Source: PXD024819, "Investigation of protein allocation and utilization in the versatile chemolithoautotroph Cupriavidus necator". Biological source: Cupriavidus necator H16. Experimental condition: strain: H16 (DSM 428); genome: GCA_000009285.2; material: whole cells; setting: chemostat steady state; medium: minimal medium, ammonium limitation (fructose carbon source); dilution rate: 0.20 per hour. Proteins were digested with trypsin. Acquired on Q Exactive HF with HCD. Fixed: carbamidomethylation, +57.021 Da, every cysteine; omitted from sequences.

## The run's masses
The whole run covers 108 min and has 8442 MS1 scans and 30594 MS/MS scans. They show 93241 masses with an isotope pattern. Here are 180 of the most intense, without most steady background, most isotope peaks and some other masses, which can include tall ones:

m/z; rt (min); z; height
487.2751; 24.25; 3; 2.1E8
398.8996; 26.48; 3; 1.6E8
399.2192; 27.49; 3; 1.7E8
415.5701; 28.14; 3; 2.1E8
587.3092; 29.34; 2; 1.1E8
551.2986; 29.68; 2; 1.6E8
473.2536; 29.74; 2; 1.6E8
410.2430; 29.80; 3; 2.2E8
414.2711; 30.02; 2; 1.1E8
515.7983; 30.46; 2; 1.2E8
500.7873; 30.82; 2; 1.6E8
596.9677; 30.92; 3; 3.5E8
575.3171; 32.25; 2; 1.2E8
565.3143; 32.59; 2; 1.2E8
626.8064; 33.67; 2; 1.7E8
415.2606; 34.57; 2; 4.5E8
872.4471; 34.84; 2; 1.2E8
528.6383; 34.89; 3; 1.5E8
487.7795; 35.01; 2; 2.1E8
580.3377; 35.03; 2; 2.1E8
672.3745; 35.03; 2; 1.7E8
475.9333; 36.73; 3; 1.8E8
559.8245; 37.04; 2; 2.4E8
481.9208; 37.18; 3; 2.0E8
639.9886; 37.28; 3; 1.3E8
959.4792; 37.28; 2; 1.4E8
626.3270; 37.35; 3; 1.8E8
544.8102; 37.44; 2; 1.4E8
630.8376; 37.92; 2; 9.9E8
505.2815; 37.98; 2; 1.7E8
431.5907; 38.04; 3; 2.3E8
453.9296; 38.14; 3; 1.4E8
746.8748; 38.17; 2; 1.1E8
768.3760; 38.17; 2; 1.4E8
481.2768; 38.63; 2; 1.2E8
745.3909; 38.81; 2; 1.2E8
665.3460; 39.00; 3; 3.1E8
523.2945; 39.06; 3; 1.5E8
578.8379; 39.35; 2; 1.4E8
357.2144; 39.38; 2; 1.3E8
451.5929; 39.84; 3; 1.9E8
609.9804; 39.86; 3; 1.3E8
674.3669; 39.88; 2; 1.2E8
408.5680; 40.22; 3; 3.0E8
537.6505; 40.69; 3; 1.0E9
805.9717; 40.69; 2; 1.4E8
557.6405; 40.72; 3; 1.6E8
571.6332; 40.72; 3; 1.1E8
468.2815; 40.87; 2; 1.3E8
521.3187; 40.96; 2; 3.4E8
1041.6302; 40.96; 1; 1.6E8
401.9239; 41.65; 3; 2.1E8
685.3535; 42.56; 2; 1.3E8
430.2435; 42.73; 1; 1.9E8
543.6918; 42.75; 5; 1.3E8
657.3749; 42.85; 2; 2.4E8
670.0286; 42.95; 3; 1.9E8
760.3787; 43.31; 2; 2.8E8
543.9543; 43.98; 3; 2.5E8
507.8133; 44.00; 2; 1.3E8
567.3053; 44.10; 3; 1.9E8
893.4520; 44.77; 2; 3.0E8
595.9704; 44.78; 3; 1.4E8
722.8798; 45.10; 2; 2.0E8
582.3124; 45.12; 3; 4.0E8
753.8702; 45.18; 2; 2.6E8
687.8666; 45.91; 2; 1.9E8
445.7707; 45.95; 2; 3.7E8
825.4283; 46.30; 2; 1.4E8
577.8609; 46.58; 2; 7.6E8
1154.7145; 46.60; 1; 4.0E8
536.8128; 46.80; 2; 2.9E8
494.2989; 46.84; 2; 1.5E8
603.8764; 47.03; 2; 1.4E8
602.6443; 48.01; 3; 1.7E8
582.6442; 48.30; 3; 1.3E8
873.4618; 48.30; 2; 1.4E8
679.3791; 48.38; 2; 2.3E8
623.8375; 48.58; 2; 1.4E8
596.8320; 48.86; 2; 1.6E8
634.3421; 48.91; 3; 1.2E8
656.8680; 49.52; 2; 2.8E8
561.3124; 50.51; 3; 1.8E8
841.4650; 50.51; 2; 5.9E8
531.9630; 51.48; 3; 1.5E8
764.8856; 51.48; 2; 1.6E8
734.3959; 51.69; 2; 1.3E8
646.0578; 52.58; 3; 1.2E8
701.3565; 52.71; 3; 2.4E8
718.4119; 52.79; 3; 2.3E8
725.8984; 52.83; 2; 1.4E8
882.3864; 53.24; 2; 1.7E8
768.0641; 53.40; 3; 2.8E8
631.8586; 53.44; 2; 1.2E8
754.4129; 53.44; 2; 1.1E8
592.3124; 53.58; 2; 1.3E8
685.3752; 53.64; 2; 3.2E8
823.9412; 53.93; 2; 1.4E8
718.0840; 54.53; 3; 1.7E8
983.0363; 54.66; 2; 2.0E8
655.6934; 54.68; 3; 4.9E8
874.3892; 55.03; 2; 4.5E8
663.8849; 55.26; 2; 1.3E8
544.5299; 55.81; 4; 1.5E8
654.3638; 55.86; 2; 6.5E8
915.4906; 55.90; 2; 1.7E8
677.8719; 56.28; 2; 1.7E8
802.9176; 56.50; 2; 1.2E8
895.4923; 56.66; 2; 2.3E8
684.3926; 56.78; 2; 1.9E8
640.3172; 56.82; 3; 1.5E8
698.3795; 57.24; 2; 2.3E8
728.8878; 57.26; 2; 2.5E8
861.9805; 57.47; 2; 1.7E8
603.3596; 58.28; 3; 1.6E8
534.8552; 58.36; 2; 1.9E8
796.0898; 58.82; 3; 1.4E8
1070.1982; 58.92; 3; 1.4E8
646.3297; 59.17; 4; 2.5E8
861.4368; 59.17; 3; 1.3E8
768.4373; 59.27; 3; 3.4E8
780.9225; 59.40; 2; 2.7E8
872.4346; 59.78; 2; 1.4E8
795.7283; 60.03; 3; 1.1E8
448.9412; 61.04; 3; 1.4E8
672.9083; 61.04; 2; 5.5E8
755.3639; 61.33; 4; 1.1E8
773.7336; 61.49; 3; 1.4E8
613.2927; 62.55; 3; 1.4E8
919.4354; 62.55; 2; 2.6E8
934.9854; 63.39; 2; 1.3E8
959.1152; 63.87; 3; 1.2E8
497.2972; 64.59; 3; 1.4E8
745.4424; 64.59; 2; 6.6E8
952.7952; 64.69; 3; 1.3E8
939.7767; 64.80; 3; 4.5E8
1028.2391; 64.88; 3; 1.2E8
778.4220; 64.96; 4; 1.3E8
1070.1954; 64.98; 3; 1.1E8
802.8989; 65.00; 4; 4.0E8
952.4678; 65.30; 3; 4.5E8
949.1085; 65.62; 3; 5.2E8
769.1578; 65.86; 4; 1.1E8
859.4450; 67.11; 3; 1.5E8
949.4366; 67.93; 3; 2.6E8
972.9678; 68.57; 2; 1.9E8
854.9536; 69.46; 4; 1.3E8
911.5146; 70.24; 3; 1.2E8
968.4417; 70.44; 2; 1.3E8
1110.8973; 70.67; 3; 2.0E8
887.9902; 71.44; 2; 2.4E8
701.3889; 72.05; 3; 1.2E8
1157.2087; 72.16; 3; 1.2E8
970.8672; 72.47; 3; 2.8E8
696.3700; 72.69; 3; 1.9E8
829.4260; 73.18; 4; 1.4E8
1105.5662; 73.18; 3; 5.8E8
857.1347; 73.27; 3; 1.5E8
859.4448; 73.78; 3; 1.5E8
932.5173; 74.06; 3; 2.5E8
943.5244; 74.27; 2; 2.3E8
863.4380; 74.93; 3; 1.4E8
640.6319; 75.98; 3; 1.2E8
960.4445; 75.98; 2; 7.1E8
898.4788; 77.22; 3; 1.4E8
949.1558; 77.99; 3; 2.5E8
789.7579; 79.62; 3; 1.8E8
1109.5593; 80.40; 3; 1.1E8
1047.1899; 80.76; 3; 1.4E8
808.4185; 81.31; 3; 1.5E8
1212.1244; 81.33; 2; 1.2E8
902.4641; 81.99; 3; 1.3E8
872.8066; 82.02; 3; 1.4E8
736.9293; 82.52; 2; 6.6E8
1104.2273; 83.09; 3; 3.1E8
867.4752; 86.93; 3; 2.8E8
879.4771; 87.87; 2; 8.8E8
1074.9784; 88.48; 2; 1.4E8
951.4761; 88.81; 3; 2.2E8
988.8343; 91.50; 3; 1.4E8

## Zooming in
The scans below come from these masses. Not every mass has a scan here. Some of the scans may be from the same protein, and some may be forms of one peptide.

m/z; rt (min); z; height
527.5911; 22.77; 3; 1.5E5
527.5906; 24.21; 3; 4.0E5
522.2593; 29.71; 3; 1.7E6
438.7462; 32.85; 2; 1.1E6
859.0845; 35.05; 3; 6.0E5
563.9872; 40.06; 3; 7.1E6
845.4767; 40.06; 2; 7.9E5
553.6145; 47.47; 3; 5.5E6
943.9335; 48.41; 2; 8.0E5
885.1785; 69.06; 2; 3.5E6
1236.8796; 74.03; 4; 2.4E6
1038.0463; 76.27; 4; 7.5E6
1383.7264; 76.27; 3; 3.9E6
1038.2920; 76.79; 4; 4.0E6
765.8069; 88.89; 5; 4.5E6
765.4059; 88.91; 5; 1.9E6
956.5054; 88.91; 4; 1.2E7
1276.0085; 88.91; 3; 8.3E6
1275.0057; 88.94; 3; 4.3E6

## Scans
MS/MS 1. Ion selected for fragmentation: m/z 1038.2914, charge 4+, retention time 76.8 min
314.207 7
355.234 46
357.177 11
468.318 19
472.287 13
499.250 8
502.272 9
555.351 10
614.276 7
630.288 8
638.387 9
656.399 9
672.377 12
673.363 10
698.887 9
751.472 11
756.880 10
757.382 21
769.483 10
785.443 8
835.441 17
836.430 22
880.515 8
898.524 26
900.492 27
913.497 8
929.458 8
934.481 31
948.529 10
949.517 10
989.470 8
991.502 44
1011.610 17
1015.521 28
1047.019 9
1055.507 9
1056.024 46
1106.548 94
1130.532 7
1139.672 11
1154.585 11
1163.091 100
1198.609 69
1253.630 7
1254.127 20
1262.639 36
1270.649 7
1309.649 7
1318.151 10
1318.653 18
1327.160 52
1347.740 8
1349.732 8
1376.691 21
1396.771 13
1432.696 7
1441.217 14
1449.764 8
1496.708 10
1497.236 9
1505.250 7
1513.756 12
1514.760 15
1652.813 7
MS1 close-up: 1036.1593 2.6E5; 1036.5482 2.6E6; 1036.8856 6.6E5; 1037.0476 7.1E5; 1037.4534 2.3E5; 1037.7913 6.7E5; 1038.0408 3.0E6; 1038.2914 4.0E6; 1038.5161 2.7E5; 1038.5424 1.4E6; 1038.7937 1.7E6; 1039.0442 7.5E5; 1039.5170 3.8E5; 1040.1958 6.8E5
Proposed sequence: LLQLSTLELQQEVEQALTENPLLEREN[Deamidated]DWIESPLR selected as M+2
Match confidence: 0.90
From: RNA polymerase sigma-54 factor (rpoN, P28615)
Labelled peaks: 355.23 [b3], 357.18 [internal QEV], 468.32 [b4], 472.29 [y4], 499.25 [internal ELQQ], 555.35 [b5], 638.39 [b6-H2O], 656.40 [b6], 751.47 [b7-H2O], 769.48 [b7], 880.52 [b8-H2O], 898.52 [b8], 900.49 [y7], 934.48 [y15 2+], 991.50 [y16 2+], 1011.61 [b9], 1015.52 [y8], 1047.02 [y17-H2O 2+], 1056.02 [y17 2+], 1106.55 [y18 2+], 1139.67 [b10], 1154.59 [y19-NH3 2+], 1163.09 [y19 2+], 1198.61 [y20 2+], 1253.63 [y21-H2O 2+], 1254.13 [y21-NH3 2+], 1262.64 [y21 2+], 1318.15 [y22-H2O 2+], 1318.65 [y22-NH3 2+], 1327.16 [y22 2+], 1376.69 [y23 2+], 1396.77 [b12], 1432.70 [y24-NH3 2+], 1441.22 [y24 2+], 1505.25 [y25 2+]

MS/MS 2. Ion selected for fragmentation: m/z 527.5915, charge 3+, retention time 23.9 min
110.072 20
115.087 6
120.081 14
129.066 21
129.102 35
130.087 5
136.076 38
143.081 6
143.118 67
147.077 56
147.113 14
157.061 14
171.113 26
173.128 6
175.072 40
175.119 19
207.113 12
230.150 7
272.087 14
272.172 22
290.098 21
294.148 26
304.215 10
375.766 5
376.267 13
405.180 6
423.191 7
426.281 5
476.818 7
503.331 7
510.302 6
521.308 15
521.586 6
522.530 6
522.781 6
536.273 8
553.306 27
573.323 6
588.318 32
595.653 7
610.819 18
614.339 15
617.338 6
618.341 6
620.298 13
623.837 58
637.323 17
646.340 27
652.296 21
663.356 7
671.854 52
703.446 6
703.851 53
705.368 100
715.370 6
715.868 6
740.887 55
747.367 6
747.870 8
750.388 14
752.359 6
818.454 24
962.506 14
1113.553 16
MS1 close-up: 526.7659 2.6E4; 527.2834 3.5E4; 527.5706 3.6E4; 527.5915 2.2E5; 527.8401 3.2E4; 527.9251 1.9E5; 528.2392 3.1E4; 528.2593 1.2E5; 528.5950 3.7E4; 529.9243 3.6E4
Proposed sequence: SSDADGRGVVTIEM[Oxidation]K
Match confidence: 0.99
From: PaaI family thioesterase (H16_A1532, Q0KBF7)
Labelled peaks: 129.10 [y1-H2O], 130.09 [y1-NH3], 147.08 [a2], 147.11 [y1], 157.06 [b2-H2O], 175.07 [b2], 230.15 [y2-CH4SO], 272.09 [b3-H2O], 290.10 [b3], 294.15 [y2], 405.18 [y3-H2O], 423.19 [y3], 521.31 [y10-CH4SO 2+], 521.59 [parent-H2O 3+], 536.27 [y4], 553.31 [y10 2+], 573.32 [y5-CH4SO], 610.82 [y11 2+], 614.34 [y12-CH4SO 2+], 620.30 [y5-NH3], 637.32 [y5], 646.34 [y12 2+], 671.85 [y13-CH4SO 2+], 703.85 [y13 2+], 715.37 [y14-CH4SO 2+], 715.87 [y14-CH4SO 2+ isotope], 747.37 [y14 2+], 747.87 [y14 2+ isotope]

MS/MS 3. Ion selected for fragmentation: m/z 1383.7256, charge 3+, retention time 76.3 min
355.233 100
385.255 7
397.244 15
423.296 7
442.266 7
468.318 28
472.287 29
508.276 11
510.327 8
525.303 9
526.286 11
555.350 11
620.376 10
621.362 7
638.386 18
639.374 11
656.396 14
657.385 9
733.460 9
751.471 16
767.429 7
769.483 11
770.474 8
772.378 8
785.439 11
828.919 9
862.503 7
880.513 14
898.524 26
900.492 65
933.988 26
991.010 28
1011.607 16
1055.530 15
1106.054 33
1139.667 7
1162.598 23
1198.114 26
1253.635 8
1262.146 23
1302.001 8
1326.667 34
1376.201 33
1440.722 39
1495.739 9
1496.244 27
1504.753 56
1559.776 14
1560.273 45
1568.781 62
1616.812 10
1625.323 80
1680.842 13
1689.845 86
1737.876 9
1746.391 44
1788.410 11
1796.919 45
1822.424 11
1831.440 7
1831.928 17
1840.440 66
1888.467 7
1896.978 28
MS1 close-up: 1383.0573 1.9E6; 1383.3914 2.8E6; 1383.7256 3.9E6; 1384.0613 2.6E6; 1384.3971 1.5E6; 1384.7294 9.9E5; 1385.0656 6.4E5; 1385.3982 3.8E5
Proposed sequence: LLQLSTLELQQEVEQALTENPLLERENDWIESPLR selected as M+2
Match confidence: 0.99
From: RNA polymerase sigma-54 factor (rpoN, P28615)
Labelled peaks: 355.23 [b3], 385.26 [y3], 442.27 [internal LQLS], 468.32 [b4], 472.29 [y4], 555.35 [b5], 638.39 [b6-H2O], 639.37 [b6-NH3], 656.40 [b6], 751.47 [b7-H2O], 769.48 [b7], 772.38 [y12 2+], 828.92 [y13 2+], 880.51 [b8-H2O], 898.52 [b8], 900.49 [y7], 933.99 [y15 2+], 991.01 [y16 2+], 1011.61 [b9], 1055.53 [y17 2+], 1106.05 [y18 2+], 1139.67 [b10], 1162.60 [y19 2+], 1198.11 [y20 2+], 1253.64 [y21-NH3 2+], 1262.15 [y21 2+], 1326.67 [y22 2+], 1376.20 [y23 2+], 1440.72 [y24 2+], 1495.74 [y25-H2O 2+], 1496.24 [y25-NH3 2+], 1504.75 [y25 2+], 1559.78 [y26-H2O 2+], 1560.27 [y26-NH3 2+], 1568.78 [y26 2+], 1616.81 [y27-NH3 2+], 1625.32 [y27 2+], 1680.84 [y28-H2O 2+], 1689.85 [y28 2+], 1737.88 [y29-NH3 2+], 1746.39 [y29 2+], 1788.41 [y30-NH3 2+], 1796.92 [y30 2+], 1831.93 [y31-NH3 2+], 1840.44 [y31 2+], 1888.47 [y32-NH3 2+], 1896.98 [y32 2+]

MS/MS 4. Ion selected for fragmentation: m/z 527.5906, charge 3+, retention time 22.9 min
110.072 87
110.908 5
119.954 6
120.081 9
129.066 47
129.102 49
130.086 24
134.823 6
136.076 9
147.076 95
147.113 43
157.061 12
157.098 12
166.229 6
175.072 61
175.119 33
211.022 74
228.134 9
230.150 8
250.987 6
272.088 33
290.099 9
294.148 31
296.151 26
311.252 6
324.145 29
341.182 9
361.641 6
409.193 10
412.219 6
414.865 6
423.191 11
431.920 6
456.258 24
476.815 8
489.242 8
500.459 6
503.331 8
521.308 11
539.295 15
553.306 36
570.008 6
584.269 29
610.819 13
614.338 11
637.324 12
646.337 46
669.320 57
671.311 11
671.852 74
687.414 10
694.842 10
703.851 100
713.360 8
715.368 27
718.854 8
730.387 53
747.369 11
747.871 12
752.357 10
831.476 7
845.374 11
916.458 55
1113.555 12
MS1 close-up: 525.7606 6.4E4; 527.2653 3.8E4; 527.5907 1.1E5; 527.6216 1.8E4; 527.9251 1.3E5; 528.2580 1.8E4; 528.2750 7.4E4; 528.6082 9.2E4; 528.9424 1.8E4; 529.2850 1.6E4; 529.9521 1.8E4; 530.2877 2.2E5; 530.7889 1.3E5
Same precursor as scan 2. Recurring here: scan 2's y2, y3, y5, y10 2+, y11 2+, y12 2+, y13 2+ and y14 2+.
Proposed sequence: SSDADGRGVVTIEM[Oxidation]K
Match confidence: 0.99
From: PaaI family thioesterase (H16_A1532, Q0KBF7)
Labelled peaks: 129.10 [y1-H2O], 130.09 [y1-NH3], 147.08 [a2], 147.11 [y1], 157.06 [b2-H2O], 175.07 [b2], 230.15 [y2-CH4SO], 272.09 [b3-H2O], 290.10 [b3], 294.15 [y2], 423.19 [y3], 521.31 [y10-CH4SO 2+], 553.31 [y10 2+], 610.82 [y11 2+], 614.34 [y12-CH4SO 2+], 637.32 [y5], 646.34 [y12 2+], 671.85 [y13-CH4SO 2+], 694.84 [y13-H2O 2+], 703.85 [y13 2+], 715.37 [y14-CH4SO 2+], 747.37 [y14 2+], 747.87 [y14 2+ isotope], 845.37 [b9]

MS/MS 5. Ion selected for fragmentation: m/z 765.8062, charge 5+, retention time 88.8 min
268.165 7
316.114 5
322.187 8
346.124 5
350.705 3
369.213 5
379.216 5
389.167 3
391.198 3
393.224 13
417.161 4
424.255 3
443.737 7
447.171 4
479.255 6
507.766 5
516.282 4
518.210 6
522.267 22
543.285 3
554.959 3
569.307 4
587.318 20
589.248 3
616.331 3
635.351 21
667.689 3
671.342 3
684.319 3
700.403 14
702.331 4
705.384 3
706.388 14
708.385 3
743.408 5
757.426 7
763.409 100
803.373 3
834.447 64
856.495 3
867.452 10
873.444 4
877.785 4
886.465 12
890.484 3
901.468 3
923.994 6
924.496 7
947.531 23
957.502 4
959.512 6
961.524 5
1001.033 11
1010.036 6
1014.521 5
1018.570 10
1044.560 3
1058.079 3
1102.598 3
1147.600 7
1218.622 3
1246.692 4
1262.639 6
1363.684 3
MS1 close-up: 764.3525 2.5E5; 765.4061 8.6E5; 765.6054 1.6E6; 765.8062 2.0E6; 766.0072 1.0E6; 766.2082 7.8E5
Proposed sequence: GVPVATFAIGEAGAANAALHAIATLATTDEALAGALEAFR selected as M+2
Match confidence: 0.85
Alternative assignments: GVPVATFAIGEAGAAN[Deamidated]AALHAIATLATTDEALAGALEAFR selected as M+1, 0.05
From: N5-carboxyaminoimidazole ribonucleotide mutase (purE, Q0KE52)
Labelled peaks under the best match: 268.17 [internal PVA], 316.11 [internal DEA], 322.19 [y2], 346.12 [internal TDE], 369.21 [internal PVAT], 389.17 [internal ATTD], 391.20 [internal ATFA], 393.22 [y3], 417.16 [internal TDEA], 424.26 [b5], 447.17 [internal TTDE], 516.28 [internal PVATF], 522.27 [y4], 587.32 [internal PVATFA], 635.35 [y5], 706.39 [y6], 743.41 [b8], 763.41 [y7], 834.45 [y8], 856.50 [b9], 901.47 [b20-NH3 2+], 947.53 [y9], 1018.57 [y10], 1147.60 [y11], 1262.64 [y12], 1363.68 [y13]

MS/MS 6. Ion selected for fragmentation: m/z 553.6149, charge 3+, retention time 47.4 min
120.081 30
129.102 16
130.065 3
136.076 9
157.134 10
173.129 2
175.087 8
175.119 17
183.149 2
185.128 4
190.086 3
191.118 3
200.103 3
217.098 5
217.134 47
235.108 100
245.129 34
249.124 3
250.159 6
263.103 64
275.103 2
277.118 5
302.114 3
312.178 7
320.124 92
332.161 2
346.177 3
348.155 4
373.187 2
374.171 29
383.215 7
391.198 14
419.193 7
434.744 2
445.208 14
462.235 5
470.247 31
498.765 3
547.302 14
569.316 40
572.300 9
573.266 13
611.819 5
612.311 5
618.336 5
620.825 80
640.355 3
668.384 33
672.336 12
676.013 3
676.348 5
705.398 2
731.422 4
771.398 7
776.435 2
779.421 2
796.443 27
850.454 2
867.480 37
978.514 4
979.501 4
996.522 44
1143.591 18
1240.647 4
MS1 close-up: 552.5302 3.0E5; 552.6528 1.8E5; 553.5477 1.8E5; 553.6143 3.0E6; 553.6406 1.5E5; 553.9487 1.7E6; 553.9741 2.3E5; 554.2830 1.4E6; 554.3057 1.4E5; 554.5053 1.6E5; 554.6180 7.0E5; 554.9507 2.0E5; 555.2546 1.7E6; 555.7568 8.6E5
Proposed sequence: DFGVPFEAQVVSAHR
Match confidence: 0.99
From: N5-carboxyaminoimidazole ribonucleotide mutase (purE, Q0KE52)
Labelled peaks: 120.08 [F immonium], 175.12 [y1], 200.10 [internal AQ], 217.13 [internal PF-CO], 235.11 [a2], 245.13 [internal PF], 249.12 [internal FE-CO], 263.10 [b2], 277.12 [internal FE], 302.11 [b3-H2O], 312.18 [y2], 320.12 [b3], 348.16 [internal FEA], 374.17 [internal PFE], 383.22 [y3], 391.20 [a4], 419.19 [b4], 445.21 [internal PFEA], 470.25 [y4], 498.77 [y9 2+], 569.32 [y5], 572.30 [y10 2+], 573.27 [internal PFEAQ], 611.82 [y11-H2O 2+], 612.31 [y11-NH3 2+], 620.83 [y11 2+], 668.38 [y6], 672.34 [internal PFEAQV], 779.42 [y7-NH3], 796.44 [y7], 850.45 [y8-NH3], 867.48 [y8], 978.51 [y9-H2O], 979.50 [y9-NH3], 996.52 [y9], 1143.59 [y10], 1240.65 [y11]

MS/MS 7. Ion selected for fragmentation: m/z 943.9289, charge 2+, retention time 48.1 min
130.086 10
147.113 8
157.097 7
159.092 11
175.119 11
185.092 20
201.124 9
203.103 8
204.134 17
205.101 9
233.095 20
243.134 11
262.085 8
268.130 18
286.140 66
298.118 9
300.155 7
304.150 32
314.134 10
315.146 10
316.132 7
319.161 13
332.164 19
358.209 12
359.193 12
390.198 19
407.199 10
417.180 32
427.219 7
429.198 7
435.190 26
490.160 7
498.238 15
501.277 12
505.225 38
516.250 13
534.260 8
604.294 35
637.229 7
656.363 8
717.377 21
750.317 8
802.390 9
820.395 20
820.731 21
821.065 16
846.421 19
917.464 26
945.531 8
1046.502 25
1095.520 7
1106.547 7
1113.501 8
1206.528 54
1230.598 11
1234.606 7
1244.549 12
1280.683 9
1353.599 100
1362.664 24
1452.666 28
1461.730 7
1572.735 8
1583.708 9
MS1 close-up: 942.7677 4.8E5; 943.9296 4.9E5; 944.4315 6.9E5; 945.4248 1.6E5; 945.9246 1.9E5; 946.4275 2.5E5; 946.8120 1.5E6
Proposed sequence: TTTMVFCEAEIVDADGK
Match confidence: 0.99
From: PaaI family thioesterase (H16_A1532, Q0KBF7)
Labelled peaks: 130.09 [y1-NH3], 147.11 [y1], 185.09 [b2-H2O], 203.10 [b2], 204.13 [y2], 205.10 [internal TM-CO], 233.10 [internal TM], 243.13 [internal EI], 286.14 [b3-H2O], 304.15 [b3], 319.16 [y3], 332.16 [internal TMV], 390.20 [y4], 407.20 [a4], 417.18 [b4-H2O], 435.19 [b4], 490.16 [internal CEAE], 505.23 [y5], 516.25 [b5-H2O], 534.26 [b5], 604.29 [y6], 717.38 [y7], 846.42 [y8], 917.46 [y9], 1046.50 [y10], 1206.53 [y11], 1353.60 [y12], 1452.67 [y13], 1583.71 [y14]

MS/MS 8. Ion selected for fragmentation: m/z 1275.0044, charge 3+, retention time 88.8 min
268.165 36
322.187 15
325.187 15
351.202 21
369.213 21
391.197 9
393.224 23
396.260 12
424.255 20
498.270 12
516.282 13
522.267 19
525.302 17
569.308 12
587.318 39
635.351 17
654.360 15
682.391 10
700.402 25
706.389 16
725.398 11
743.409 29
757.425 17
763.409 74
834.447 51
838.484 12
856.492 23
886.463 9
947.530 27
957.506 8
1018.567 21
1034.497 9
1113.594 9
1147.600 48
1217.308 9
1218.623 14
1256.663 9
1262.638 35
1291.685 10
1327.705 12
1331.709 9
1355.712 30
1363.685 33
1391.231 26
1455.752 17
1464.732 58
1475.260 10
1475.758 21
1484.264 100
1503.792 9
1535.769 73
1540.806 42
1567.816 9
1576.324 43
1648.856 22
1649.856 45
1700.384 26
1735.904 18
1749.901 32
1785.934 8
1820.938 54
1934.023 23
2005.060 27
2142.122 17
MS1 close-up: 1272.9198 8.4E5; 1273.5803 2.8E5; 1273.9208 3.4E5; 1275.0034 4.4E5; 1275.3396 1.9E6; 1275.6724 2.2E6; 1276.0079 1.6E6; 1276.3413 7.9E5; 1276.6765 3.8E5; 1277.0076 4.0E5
Proposed sequence: GVPVATFAIGEAGAANAALHAIATLATTDEALAGALEAFR
Match confidence: 0.99
From: N5-carboxyaminoimidazole ribonucleotide mutase (purE, Q0KE52)
Labelled peaks: 268.17 [internal PVA], 322.19 [y2], 369.21 [internal PVAT], 391.20 [internal ATFA], 393.22 [y3], 396.26 [a5], 424.26 [b5], 516.28 [internal PVATF], 522.27 [y4], 525.30 [b6], 587.32 [internal PVATFA], 635.35 [y5], 654.36 [b7-H2O], 706.39 [y6], 725.40 [b8-H2O], 743.41 [b8], 763.41 [y7], 834.45 [y8], 838.48 [b9-H2O], 856.49 [b9], 947.53 [y9], 1018.57 [y10], 1113.59 [b12], 1147.60 [y11], 1262.64 [y12], 1291.69 [y26 2+], 1355.71 [y28 2+], 1363.69 [y13], 1391.23 [y29 2+], 1455.75 [y30 2+], 1464.73 [y14], 1475.26 [y31-H2O 2+], 1475.76 [y31-NH3 2+], 1484.26 [y31 2+], 1535.77 [y15], 1540.81 [y32 2+], 1567.82 [y33-NH3 2+], 1576.32 [y33 2+], 1648.86 [y16], 1649.86 [y34 2+], 1700.38 [y35 2+], 1735.90 [y36 2+], 1749.90 [y17], 1820.94 [y18], 1934.02 [y19], 2005.06 [y20], 2142.12 [y21]

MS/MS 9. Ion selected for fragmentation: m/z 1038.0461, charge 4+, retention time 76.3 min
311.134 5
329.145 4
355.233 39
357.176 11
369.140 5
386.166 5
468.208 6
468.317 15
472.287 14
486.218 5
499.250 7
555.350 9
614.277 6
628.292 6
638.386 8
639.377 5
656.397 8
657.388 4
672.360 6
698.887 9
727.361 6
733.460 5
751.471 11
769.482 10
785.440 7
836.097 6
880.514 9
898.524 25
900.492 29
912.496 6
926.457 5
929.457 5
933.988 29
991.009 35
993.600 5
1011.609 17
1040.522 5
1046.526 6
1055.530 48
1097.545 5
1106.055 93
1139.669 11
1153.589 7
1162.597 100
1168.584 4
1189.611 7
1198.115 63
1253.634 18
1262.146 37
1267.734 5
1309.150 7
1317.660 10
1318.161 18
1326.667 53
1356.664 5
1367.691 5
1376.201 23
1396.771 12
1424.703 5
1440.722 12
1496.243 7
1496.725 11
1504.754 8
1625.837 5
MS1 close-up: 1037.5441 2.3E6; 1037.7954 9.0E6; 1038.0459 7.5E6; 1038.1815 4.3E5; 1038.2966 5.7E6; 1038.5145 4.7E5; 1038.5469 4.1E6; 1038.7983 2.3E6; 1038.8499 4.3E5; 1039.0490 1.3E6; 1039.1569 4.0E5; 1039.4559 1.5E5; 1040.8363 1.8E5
Proposed sequence: LLQLSTLELQQEVEQALTENPLLERENDWIESPLR selected as M+2
Match confidence: 0.99
From: RNA polymerase sigma-54 factor (rpoN, P28615)
Labelled peaks: 311.13 [internal EQA-H2O], 329.15 [internal EQA], 355.23 [b3], 357.18 [internal QEV], 386.17 [internal QQE], 468.32 [b4], 472.29 [y4], 486.22 [internal QEVE], 499.25 [internal ELQQ], 555.35 [b5], 638.39 [b6-H2O], 639.38 [b6-NH3], 656.40 [b6], 751.47 [b7-H2O], 769.48 [b7], 880.51 [b8-H2O], 898.52 [b8], 900.49 [y7], 933.99 [y15 2+], 991.01 [y16 2+], 993.60 [b9-H2O], 1011.61 [b9], 1046.53 [y17-H2O 2+], 1055.53 [y17 2+], 1097.55 [y18-NH3 2+], 1106.06 [y18 2+], 1139.67 [b10], 1153.59 [y19-H2O 2+], 1162.60 [y19 2+], 1189.61 [y20-NH3 2+], 1198.12 [y20 2+], 1253.63 [y21-NH3 2+], 1262.15 [y21 2+], 1267.73 [b11], 1317.66 [y22-H2O 2+], 1318.16 [y22-NH3 2+], 1326.67 [y22 2+], 1367.69 [y23-NH3 2+], 1376.20 [y23 2+], 1396.77 [b12], 1440.72 [y24 2+], 1496.24 [y25-NH3 2+], 1504.75 [y25 2+]

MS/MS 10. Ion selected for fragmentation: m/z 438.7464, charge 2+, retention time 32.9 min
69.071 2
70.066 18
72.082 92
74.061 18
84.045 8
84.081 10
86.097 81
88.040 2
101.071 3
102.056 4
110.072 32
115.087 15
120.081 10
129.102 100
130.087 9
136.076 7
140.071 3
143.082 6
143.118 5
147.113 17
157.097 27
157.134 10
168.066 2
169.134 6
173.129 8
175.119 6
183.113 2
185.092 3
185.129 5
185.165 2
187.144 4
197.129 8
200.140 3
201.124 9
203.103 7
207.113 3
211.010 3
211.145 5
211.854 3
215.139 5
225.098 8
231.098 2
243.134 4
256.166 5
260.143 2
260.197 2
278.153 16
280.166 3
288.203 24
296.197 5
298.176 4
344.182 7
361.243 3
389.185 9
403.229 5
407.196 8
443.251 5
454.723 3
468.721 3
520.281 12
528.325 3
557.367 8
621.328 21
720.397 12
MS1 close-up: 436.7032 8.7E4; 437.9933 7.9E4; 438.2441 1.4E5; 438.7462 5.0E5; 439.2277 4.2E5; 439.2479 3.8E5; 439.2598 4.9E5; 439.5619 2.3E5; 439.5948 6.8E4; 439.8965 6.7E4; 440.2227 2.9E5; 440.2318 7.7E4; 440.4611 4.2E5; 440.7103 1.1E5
Proposed sequence: GVVTIEMK
Match confidence: 0.99
From: PaaI family thioesterase (H16_A1532, Q0KBF7)
Labelled peaks: 72.08 [V immonium], 74.06 [T immonium], 84.05 [E-H2O immonium], 84.08 [K-NH3 immonium], 86.10 [L/I immonium], 102.06 [E immonium], 129.10 [a2], 130.09 [y1-NH3], 147.11 [y1], 157.10 [b2], 173.13 [internal VT-CO], 183.11 [internal VT-H2O], 187.14 [internal TI-CO], 197.13 [internal TI-H2O], 201.12 [internal VT], 215.14 [internal TI], 243.13 [internal IE], 256.17 [b3], 260.14 [y2-H2O], 278.15 [y2], 344.18 [internal TIE], 389.19 [y3-H2O], 407.20 [y3], 443.25 [internal VTIE], 520.28 [y4], 621.33 [y5], 720.40 [y6]

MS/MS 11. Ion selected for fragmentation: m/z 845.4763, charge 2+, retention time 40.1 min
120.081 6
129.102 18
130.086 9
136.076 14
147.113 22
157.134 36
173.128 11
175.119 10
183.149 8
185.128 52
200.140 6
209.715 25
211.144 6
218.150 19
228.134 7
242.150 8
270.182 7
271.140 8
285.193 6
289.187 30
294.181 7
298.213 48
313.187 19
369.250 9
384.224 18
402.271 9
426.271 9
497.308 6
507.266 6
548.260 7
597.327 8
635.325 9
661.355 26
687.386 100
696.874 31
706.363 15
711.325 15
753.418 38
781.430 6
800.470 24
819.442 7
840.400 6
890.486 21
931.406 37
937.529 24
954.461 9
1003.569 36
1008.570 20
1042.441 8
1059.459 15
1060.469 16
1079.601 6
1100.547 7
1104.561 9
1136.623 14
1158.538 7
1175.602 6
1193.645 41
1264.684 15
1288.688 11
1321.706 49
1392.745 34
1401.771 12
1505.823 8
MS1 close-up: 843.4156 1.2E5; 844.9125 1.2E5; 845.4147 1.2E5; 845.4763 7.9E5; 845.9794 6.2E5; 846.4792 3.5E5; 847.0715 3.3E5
Proposed sequence: AIIAGAGGAAHLPGMIAAK
Match confidence: 0.99
From: N5-carboxyaminoimidazole ribonucleotide mutase (purE, Q0KE52)
Labelled peaks: 129.10 [y1-H2O], 130.09 [y1-NH3], 147.11 [y1], 157.13 [a2], 183.15 [internal LP-CO], 185.13 [b2], 200.14 [y2-H2O], 211.14 [internal LP], 218.15 [y2], 242.15 [internal IAG], 289.19 [y3], 298.21 [b3], 313.19 [internal IAGA], 369.25 [b4], 402.27 [y4], 426.27 [b5], 497.31 [b6], 597.33 [y13 2+], 661.36 [y15 2+], 687.39 [y7], 696.87 [y16 2+], 753.42 [b10], 800.47 [y8], 890.49 [b11], 937.53 [y9], 1003.57 [b12], 1008.57 [y10], 1079.60 [y11], 1136.62 [y12], 1193.65 [y13], 1264.68 [y14], 1288.69 [b15], 1321.71 [y15], 1392.75 [y16], 1401.77 [b16], 1505.82 [y17]

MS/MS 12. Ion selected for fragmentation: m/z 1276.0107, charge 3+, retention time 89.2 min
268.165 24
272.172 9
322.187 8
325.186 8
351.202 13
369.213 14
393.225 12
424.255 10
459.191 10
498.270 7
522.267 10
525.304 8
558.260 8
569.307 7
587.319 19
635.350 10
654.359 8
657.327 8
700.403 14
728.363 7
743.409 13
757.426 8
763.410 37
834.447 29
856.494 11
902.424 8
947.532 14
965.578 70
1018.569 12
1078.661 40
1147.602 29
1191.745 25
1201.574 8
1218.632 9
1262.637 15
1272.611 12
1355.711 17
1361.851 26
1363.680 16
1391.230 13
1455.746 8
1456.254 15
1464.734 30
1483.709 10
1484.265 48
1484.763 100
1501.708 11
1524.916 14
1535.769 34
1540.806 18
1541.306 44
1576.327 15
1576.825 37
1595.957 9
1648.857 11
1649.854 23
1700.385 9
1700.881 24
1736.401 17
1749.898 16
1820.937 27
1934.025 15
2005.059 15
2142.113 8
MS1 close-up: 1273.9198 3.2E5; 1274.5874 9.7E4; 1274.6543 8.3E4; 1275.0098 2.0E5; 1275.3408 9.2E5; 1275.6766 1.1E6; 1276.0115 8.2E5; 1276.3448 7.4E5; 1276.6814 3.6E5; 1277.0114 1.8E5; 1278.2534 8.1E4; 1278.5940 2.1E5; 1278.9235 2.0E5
Proposed sequence: GVPVATFAIGEAGAANAALHAIATLATTDEALAGALEAFR selected as M+3
Match confidence: 0.98
From: N5-carboxyaminoimidazole ribonucleotide mutase (purE, Q0KE52)
Labelled peaks: 268.17 [internal PVA], 322.19 [y2], 369.21 [internal PVAT], 393.23 [y3], 424.26 [b5], 522.27 [y4], 525.30 [b6], 587.32 [internal PVATFA], 635.35 [y5], 654.36 [b7-H2O], 743.41 [b8], 763.41 [y7], 834.45 [y8], 856.49 [b9], 947.53 [y9], 1018.57 [y10], 1147.60 [y11], 1262.64 [y12], 1355.71 [y28 2+], 1363.68 [y13], 1391.23 [y29 2+], 1455.75 [y30 2+], 1456.25 [y30 2+ isotope], 1464.73 [y14], 1484.27 [y31 2+], 1484.76 [y31 2+ isotope], 1535.77 [y15], 1540.81 [y32 2+], 1541.31 [y32 2+ isotope], 1576.33 [y33 2+], 1576.83 [y33 2+ isotope], 1648.86 [y16], 1649.85 [y34 2+], 1700.39 [y35 2+], 1700.88 [y35 2+ isotope], 1749.90 [y17], 1820.94 [y18], 1934.03 [y19], 2005.06 [y20], 2142.11 [y21]

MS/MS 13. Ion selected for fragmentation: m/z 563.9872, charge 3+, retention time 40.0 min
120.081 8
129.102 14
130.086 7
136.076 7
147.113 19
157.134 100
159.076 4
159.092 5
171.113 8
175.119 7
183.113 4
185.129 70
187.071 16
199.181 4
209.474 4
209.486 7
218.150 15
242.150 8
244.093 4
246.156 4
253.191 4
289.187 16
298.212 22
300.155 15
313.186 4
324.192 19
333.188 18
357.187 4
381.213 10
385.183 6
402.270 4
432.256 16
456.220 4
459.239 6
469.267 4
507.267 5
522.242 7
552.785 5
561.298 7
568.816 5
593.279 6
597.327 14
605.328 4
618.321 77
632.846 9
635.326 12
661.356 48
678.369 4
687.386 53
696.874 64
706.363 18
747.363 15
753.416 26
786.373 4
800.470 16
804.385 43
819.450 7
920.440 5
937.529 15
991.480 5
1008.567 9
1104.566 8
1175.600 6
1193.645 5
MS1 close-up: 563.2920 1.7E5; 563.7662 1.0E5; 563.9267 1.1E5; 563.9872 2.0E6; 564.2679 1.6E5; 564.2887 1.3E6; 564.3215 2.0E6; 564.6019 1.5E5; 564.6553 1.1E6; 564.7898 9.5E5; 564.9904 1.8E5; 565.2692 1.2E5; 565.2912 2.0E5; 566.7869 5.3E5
Same neutral mass as scan 11, in a different charge state and at about the same time. Recurring here: scan 11's y7, y8, y9, y10, y13, y13 2+, y15 2+ and y16 2+.
Proposed sequence: AIIAGAGGAAHLPGMIAAK
Match confidence: 0.99
From: N5-carboxyaminoimidazole ribonucleotide mutase (purE, Q0KE52)
Labelled peaks: 129.10 [y1-H2O], 130.09 [y1-NH3], 147.11 [y1], 157.13 [a2], 185.13 [b2], 218.15 [y2], 242.15 [internal IAG], 289.19 [y3], 298.21 [b3], 313.19 [internal IAGA], 402.27 [y4], 469.27 [y9 2+], 568.82 [y12 2+], 597.33 [y13 2+], 632.85 [y14 2+], 661.36 [y15 2+], 687.39 [y7], 696.87 [y16 2+], 800.47 [y8], 937.53 [y9], 1008.57 [y10], 1193.65 [y13]

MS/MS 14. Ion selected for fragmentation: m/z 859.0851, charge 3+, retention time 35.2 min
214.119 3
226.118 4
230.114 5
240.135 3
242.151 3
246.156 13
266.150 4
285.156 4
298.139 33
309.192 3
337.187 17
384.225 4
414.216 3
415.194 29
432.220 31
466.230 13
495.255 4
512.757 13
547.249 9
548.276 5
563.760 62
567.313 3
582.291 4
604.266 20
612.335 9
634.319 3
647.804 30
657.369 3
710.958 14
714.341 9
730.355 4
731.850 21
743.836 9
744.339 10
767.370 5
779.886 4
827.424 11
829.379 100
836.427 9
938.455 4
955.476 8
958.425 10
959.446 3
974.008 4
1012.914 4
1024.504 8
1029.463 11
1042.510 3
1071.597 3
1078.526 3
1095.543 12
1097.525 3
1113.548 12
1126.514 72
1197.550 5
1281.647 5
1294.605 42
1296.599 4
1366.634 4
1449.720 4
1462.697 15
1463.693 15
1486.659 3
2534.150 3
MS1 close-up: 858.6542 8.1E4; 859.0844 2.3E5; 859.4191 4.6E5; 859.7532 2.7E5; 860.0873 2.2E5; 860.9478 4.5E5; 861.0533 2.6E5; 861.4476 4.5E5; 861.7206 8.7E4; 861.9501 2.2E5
Proposed sequence: VAADGSVNLQSAPAPAPAEPQGN[Deamidated]GEAR
Match confidence: 0.99
From: RNA polymerase sigma-54 factor (rpoN, P28615)
Labelled peaks: 214.12 [internal VN], 226.12 [internal PQ], 240.14 [internal APA], 242.15 [b3], 246.16 [y2], 266.15 [internal PAP], 298.14 [internal PAE], 337.19 [internal APAP], 414.22 [y4-H2O], 415.19 [y8 2+], 432.22 [y4], 466.23 [internal PAPAE], 547.25 [y5], 563.76 [y11 2+], 582.29 [b7-H2O], 604.27 [y6], 647.80 [y13 2+], 714.34 [b8], 731.85 [y15 2+], 767.37 [y16 2+], 827.42 [b9], 829.38 [y8], 938.46 [b10-NH3], 955.48 [b10], 958.43 [y9], 1024.50 [b11-H2O], 1029.46 [y10], 1042.51 [b11], 1095.54 [b12-H2O], 1113.55 [b12], 1126.51 [y11], 1197.55 [y12], 1281.65 [b14], 1294.61 [y13], 1449.72 [b16], 1462.70 [y15], 1463.69 [y15 isotope]

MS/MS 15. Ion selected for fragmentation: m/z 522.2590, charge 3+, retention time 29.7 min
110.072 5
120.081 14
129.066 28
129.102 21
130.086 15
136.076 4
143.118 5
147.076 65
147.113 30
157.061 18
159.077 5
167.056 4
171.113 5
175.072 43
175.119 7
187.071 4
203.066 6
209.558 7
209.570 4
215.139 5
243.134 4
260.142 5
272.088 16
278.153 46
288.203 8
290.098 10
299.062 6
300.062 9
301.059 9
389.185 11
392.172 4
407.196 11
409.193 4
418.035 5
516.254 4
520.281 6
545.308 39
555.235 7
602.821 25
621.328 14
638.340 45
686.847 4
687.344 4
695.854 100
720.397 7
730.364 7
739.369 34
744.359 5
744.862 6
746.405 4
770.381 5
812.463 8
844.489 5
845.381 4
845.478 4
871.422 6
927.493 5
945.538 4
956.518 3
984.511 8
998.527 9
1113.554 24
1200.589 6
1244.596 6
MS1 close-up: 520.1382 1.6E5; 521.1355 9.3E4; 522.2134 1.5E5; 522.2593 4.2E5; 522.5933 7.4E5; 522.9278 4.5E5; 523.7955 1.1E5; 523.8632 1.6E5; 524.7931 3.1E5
Relative to scan 4, the neutral mass is about 15.99 Da lighter. Shared peaks include scan 4's b2, b3, b9 and y1. Moved by the same mass, divided by the ion's charge: scan 4's y2 to 278.15, y3 to 407.20, y5 to 621.33, y10 2+ to 545.31, y11 2+ to 602.82.
Proposed sequence: SSDADGRGVVTIEMK
Match confidence: 0.99
From: PaaI family thioesterase (H16_A1532, Q0KBF7)
Labelled peaks: 129.10 [y1-H2O], 130.09 [y1-NH3], 147.08 [a2], 147.11 [y1], 157.06 [b2-H2O], 159.08 [internal DA-CO], 175.07 [b2], 187.07 [internal DA], 203.07 [internal SD], 215.14 [internal TI], 243.13 [internal IE], 260.14 [y2-H2O], 272.09 [b3-H2O], 278.15 [y2], 290.10 [b3], 389.19 [y3-H2O], 407.20 [y3], 516.25 [parent-H2O 3+], 520.28 [y4], 545.31 [y10 2+], 602.82 [y11 2+], 621.33 [y5], 638.34 [y12 2+], 686.85 [y13-H2O 2+], 687.34 [y13-NH3 2+], 695.85 [y13 2+], 720.40 [y6], 730.36 [y14-H2O 2+], 739.37 [y14 2+], 845.38 [b9]

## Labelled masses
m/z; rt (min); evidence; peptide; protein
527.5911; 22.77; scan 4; SSDADGRGVVTIEM[Oxidation]K; PaaI family thioesterase (Q0KBF7)
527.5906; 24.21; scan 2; SSDADGRGVVTIEM[Oxidation]K; PaaI family thioesterase (Q0KBF7)
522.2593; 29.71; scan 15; SSDADGRGVVTIEMK; PaaI family thioesterase (Q0KBF7)
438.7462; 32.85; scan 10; GVVTIEMK; PaaI family thioesterase (Q0KBF7)
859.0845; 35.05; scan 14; VAADGSVNLQSAPAPAPAEPQGN[Deamidated]GEAR; rpoN
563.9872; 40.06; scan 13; AIIAGAGGAAHLPGMIAAK; purE
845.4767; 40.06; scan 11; AIIAGAGGAAHLPGMIAAK; purE
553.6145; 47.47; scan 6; DFGVPFEAQVVSAHR; purE
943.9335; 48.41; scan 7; TTTMVFCEAEIVDADGK; PaaI family thioesterase (Q0KBF7)
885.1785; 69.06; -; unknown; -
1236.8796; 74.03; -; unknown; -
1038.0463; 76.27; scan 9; LLQLSTLELQQEVEQALTENPLLERENDWIESPLR selected as M+2; rpoN
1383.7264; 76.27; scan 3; LLQLSTLELQQEVEQALTENPLLERENDWIESPLR selected as M+2; rpoN
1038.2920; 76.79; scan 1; LLQLSTLELQQEVEQALTENPLLEREN[Deamidated]DWIESPLR selected as M+2; rpoN
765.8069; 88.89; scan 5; GVPVATFAIGEAGAANAALHAIATLATTDEALAGALEAFR selected as M+2; purE
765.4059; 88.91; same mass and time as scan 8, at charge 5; GVPVATFAIGEAGAANAALHAIATLATTDEALAGALEAFR; purE
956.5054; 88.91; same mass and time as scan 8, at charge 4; GVPVATFAIGEAGAANAALHAIATLATTDEALAGALEAFR; purE
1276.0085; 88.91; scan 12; GVPVATFAIGEAGAANAALHAIATLATTDEALAGALEAFR selected as M+3; purE
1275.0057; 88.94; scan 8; GVPVATFAIGEAGAANAALHAIATLATTDEALAGALEAFR; purE

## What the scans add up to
- Scans 1, 3, 9 and 14: 2 peptides of RNA polymerase sigma-54 factor (rpoN, P28615). These scans cover residues 25-86 of its 493 residues.
- Scans 2, 4, 7, 10 and 15: 3 peptides of PaaI family thioesterase (H16_A1532, Q0KBF7). These scans cover residues 65-79 and 100-116 of its 145 residues.
- Scans 5, 6, 8, 11, 12 and 13: 3 peptides of N5-carboxyaminoimidazole ribonucleotide mutase (purE, Q0KE52). These scans cover residues 31-45, 64-82 and 112-151 of its 165 residues.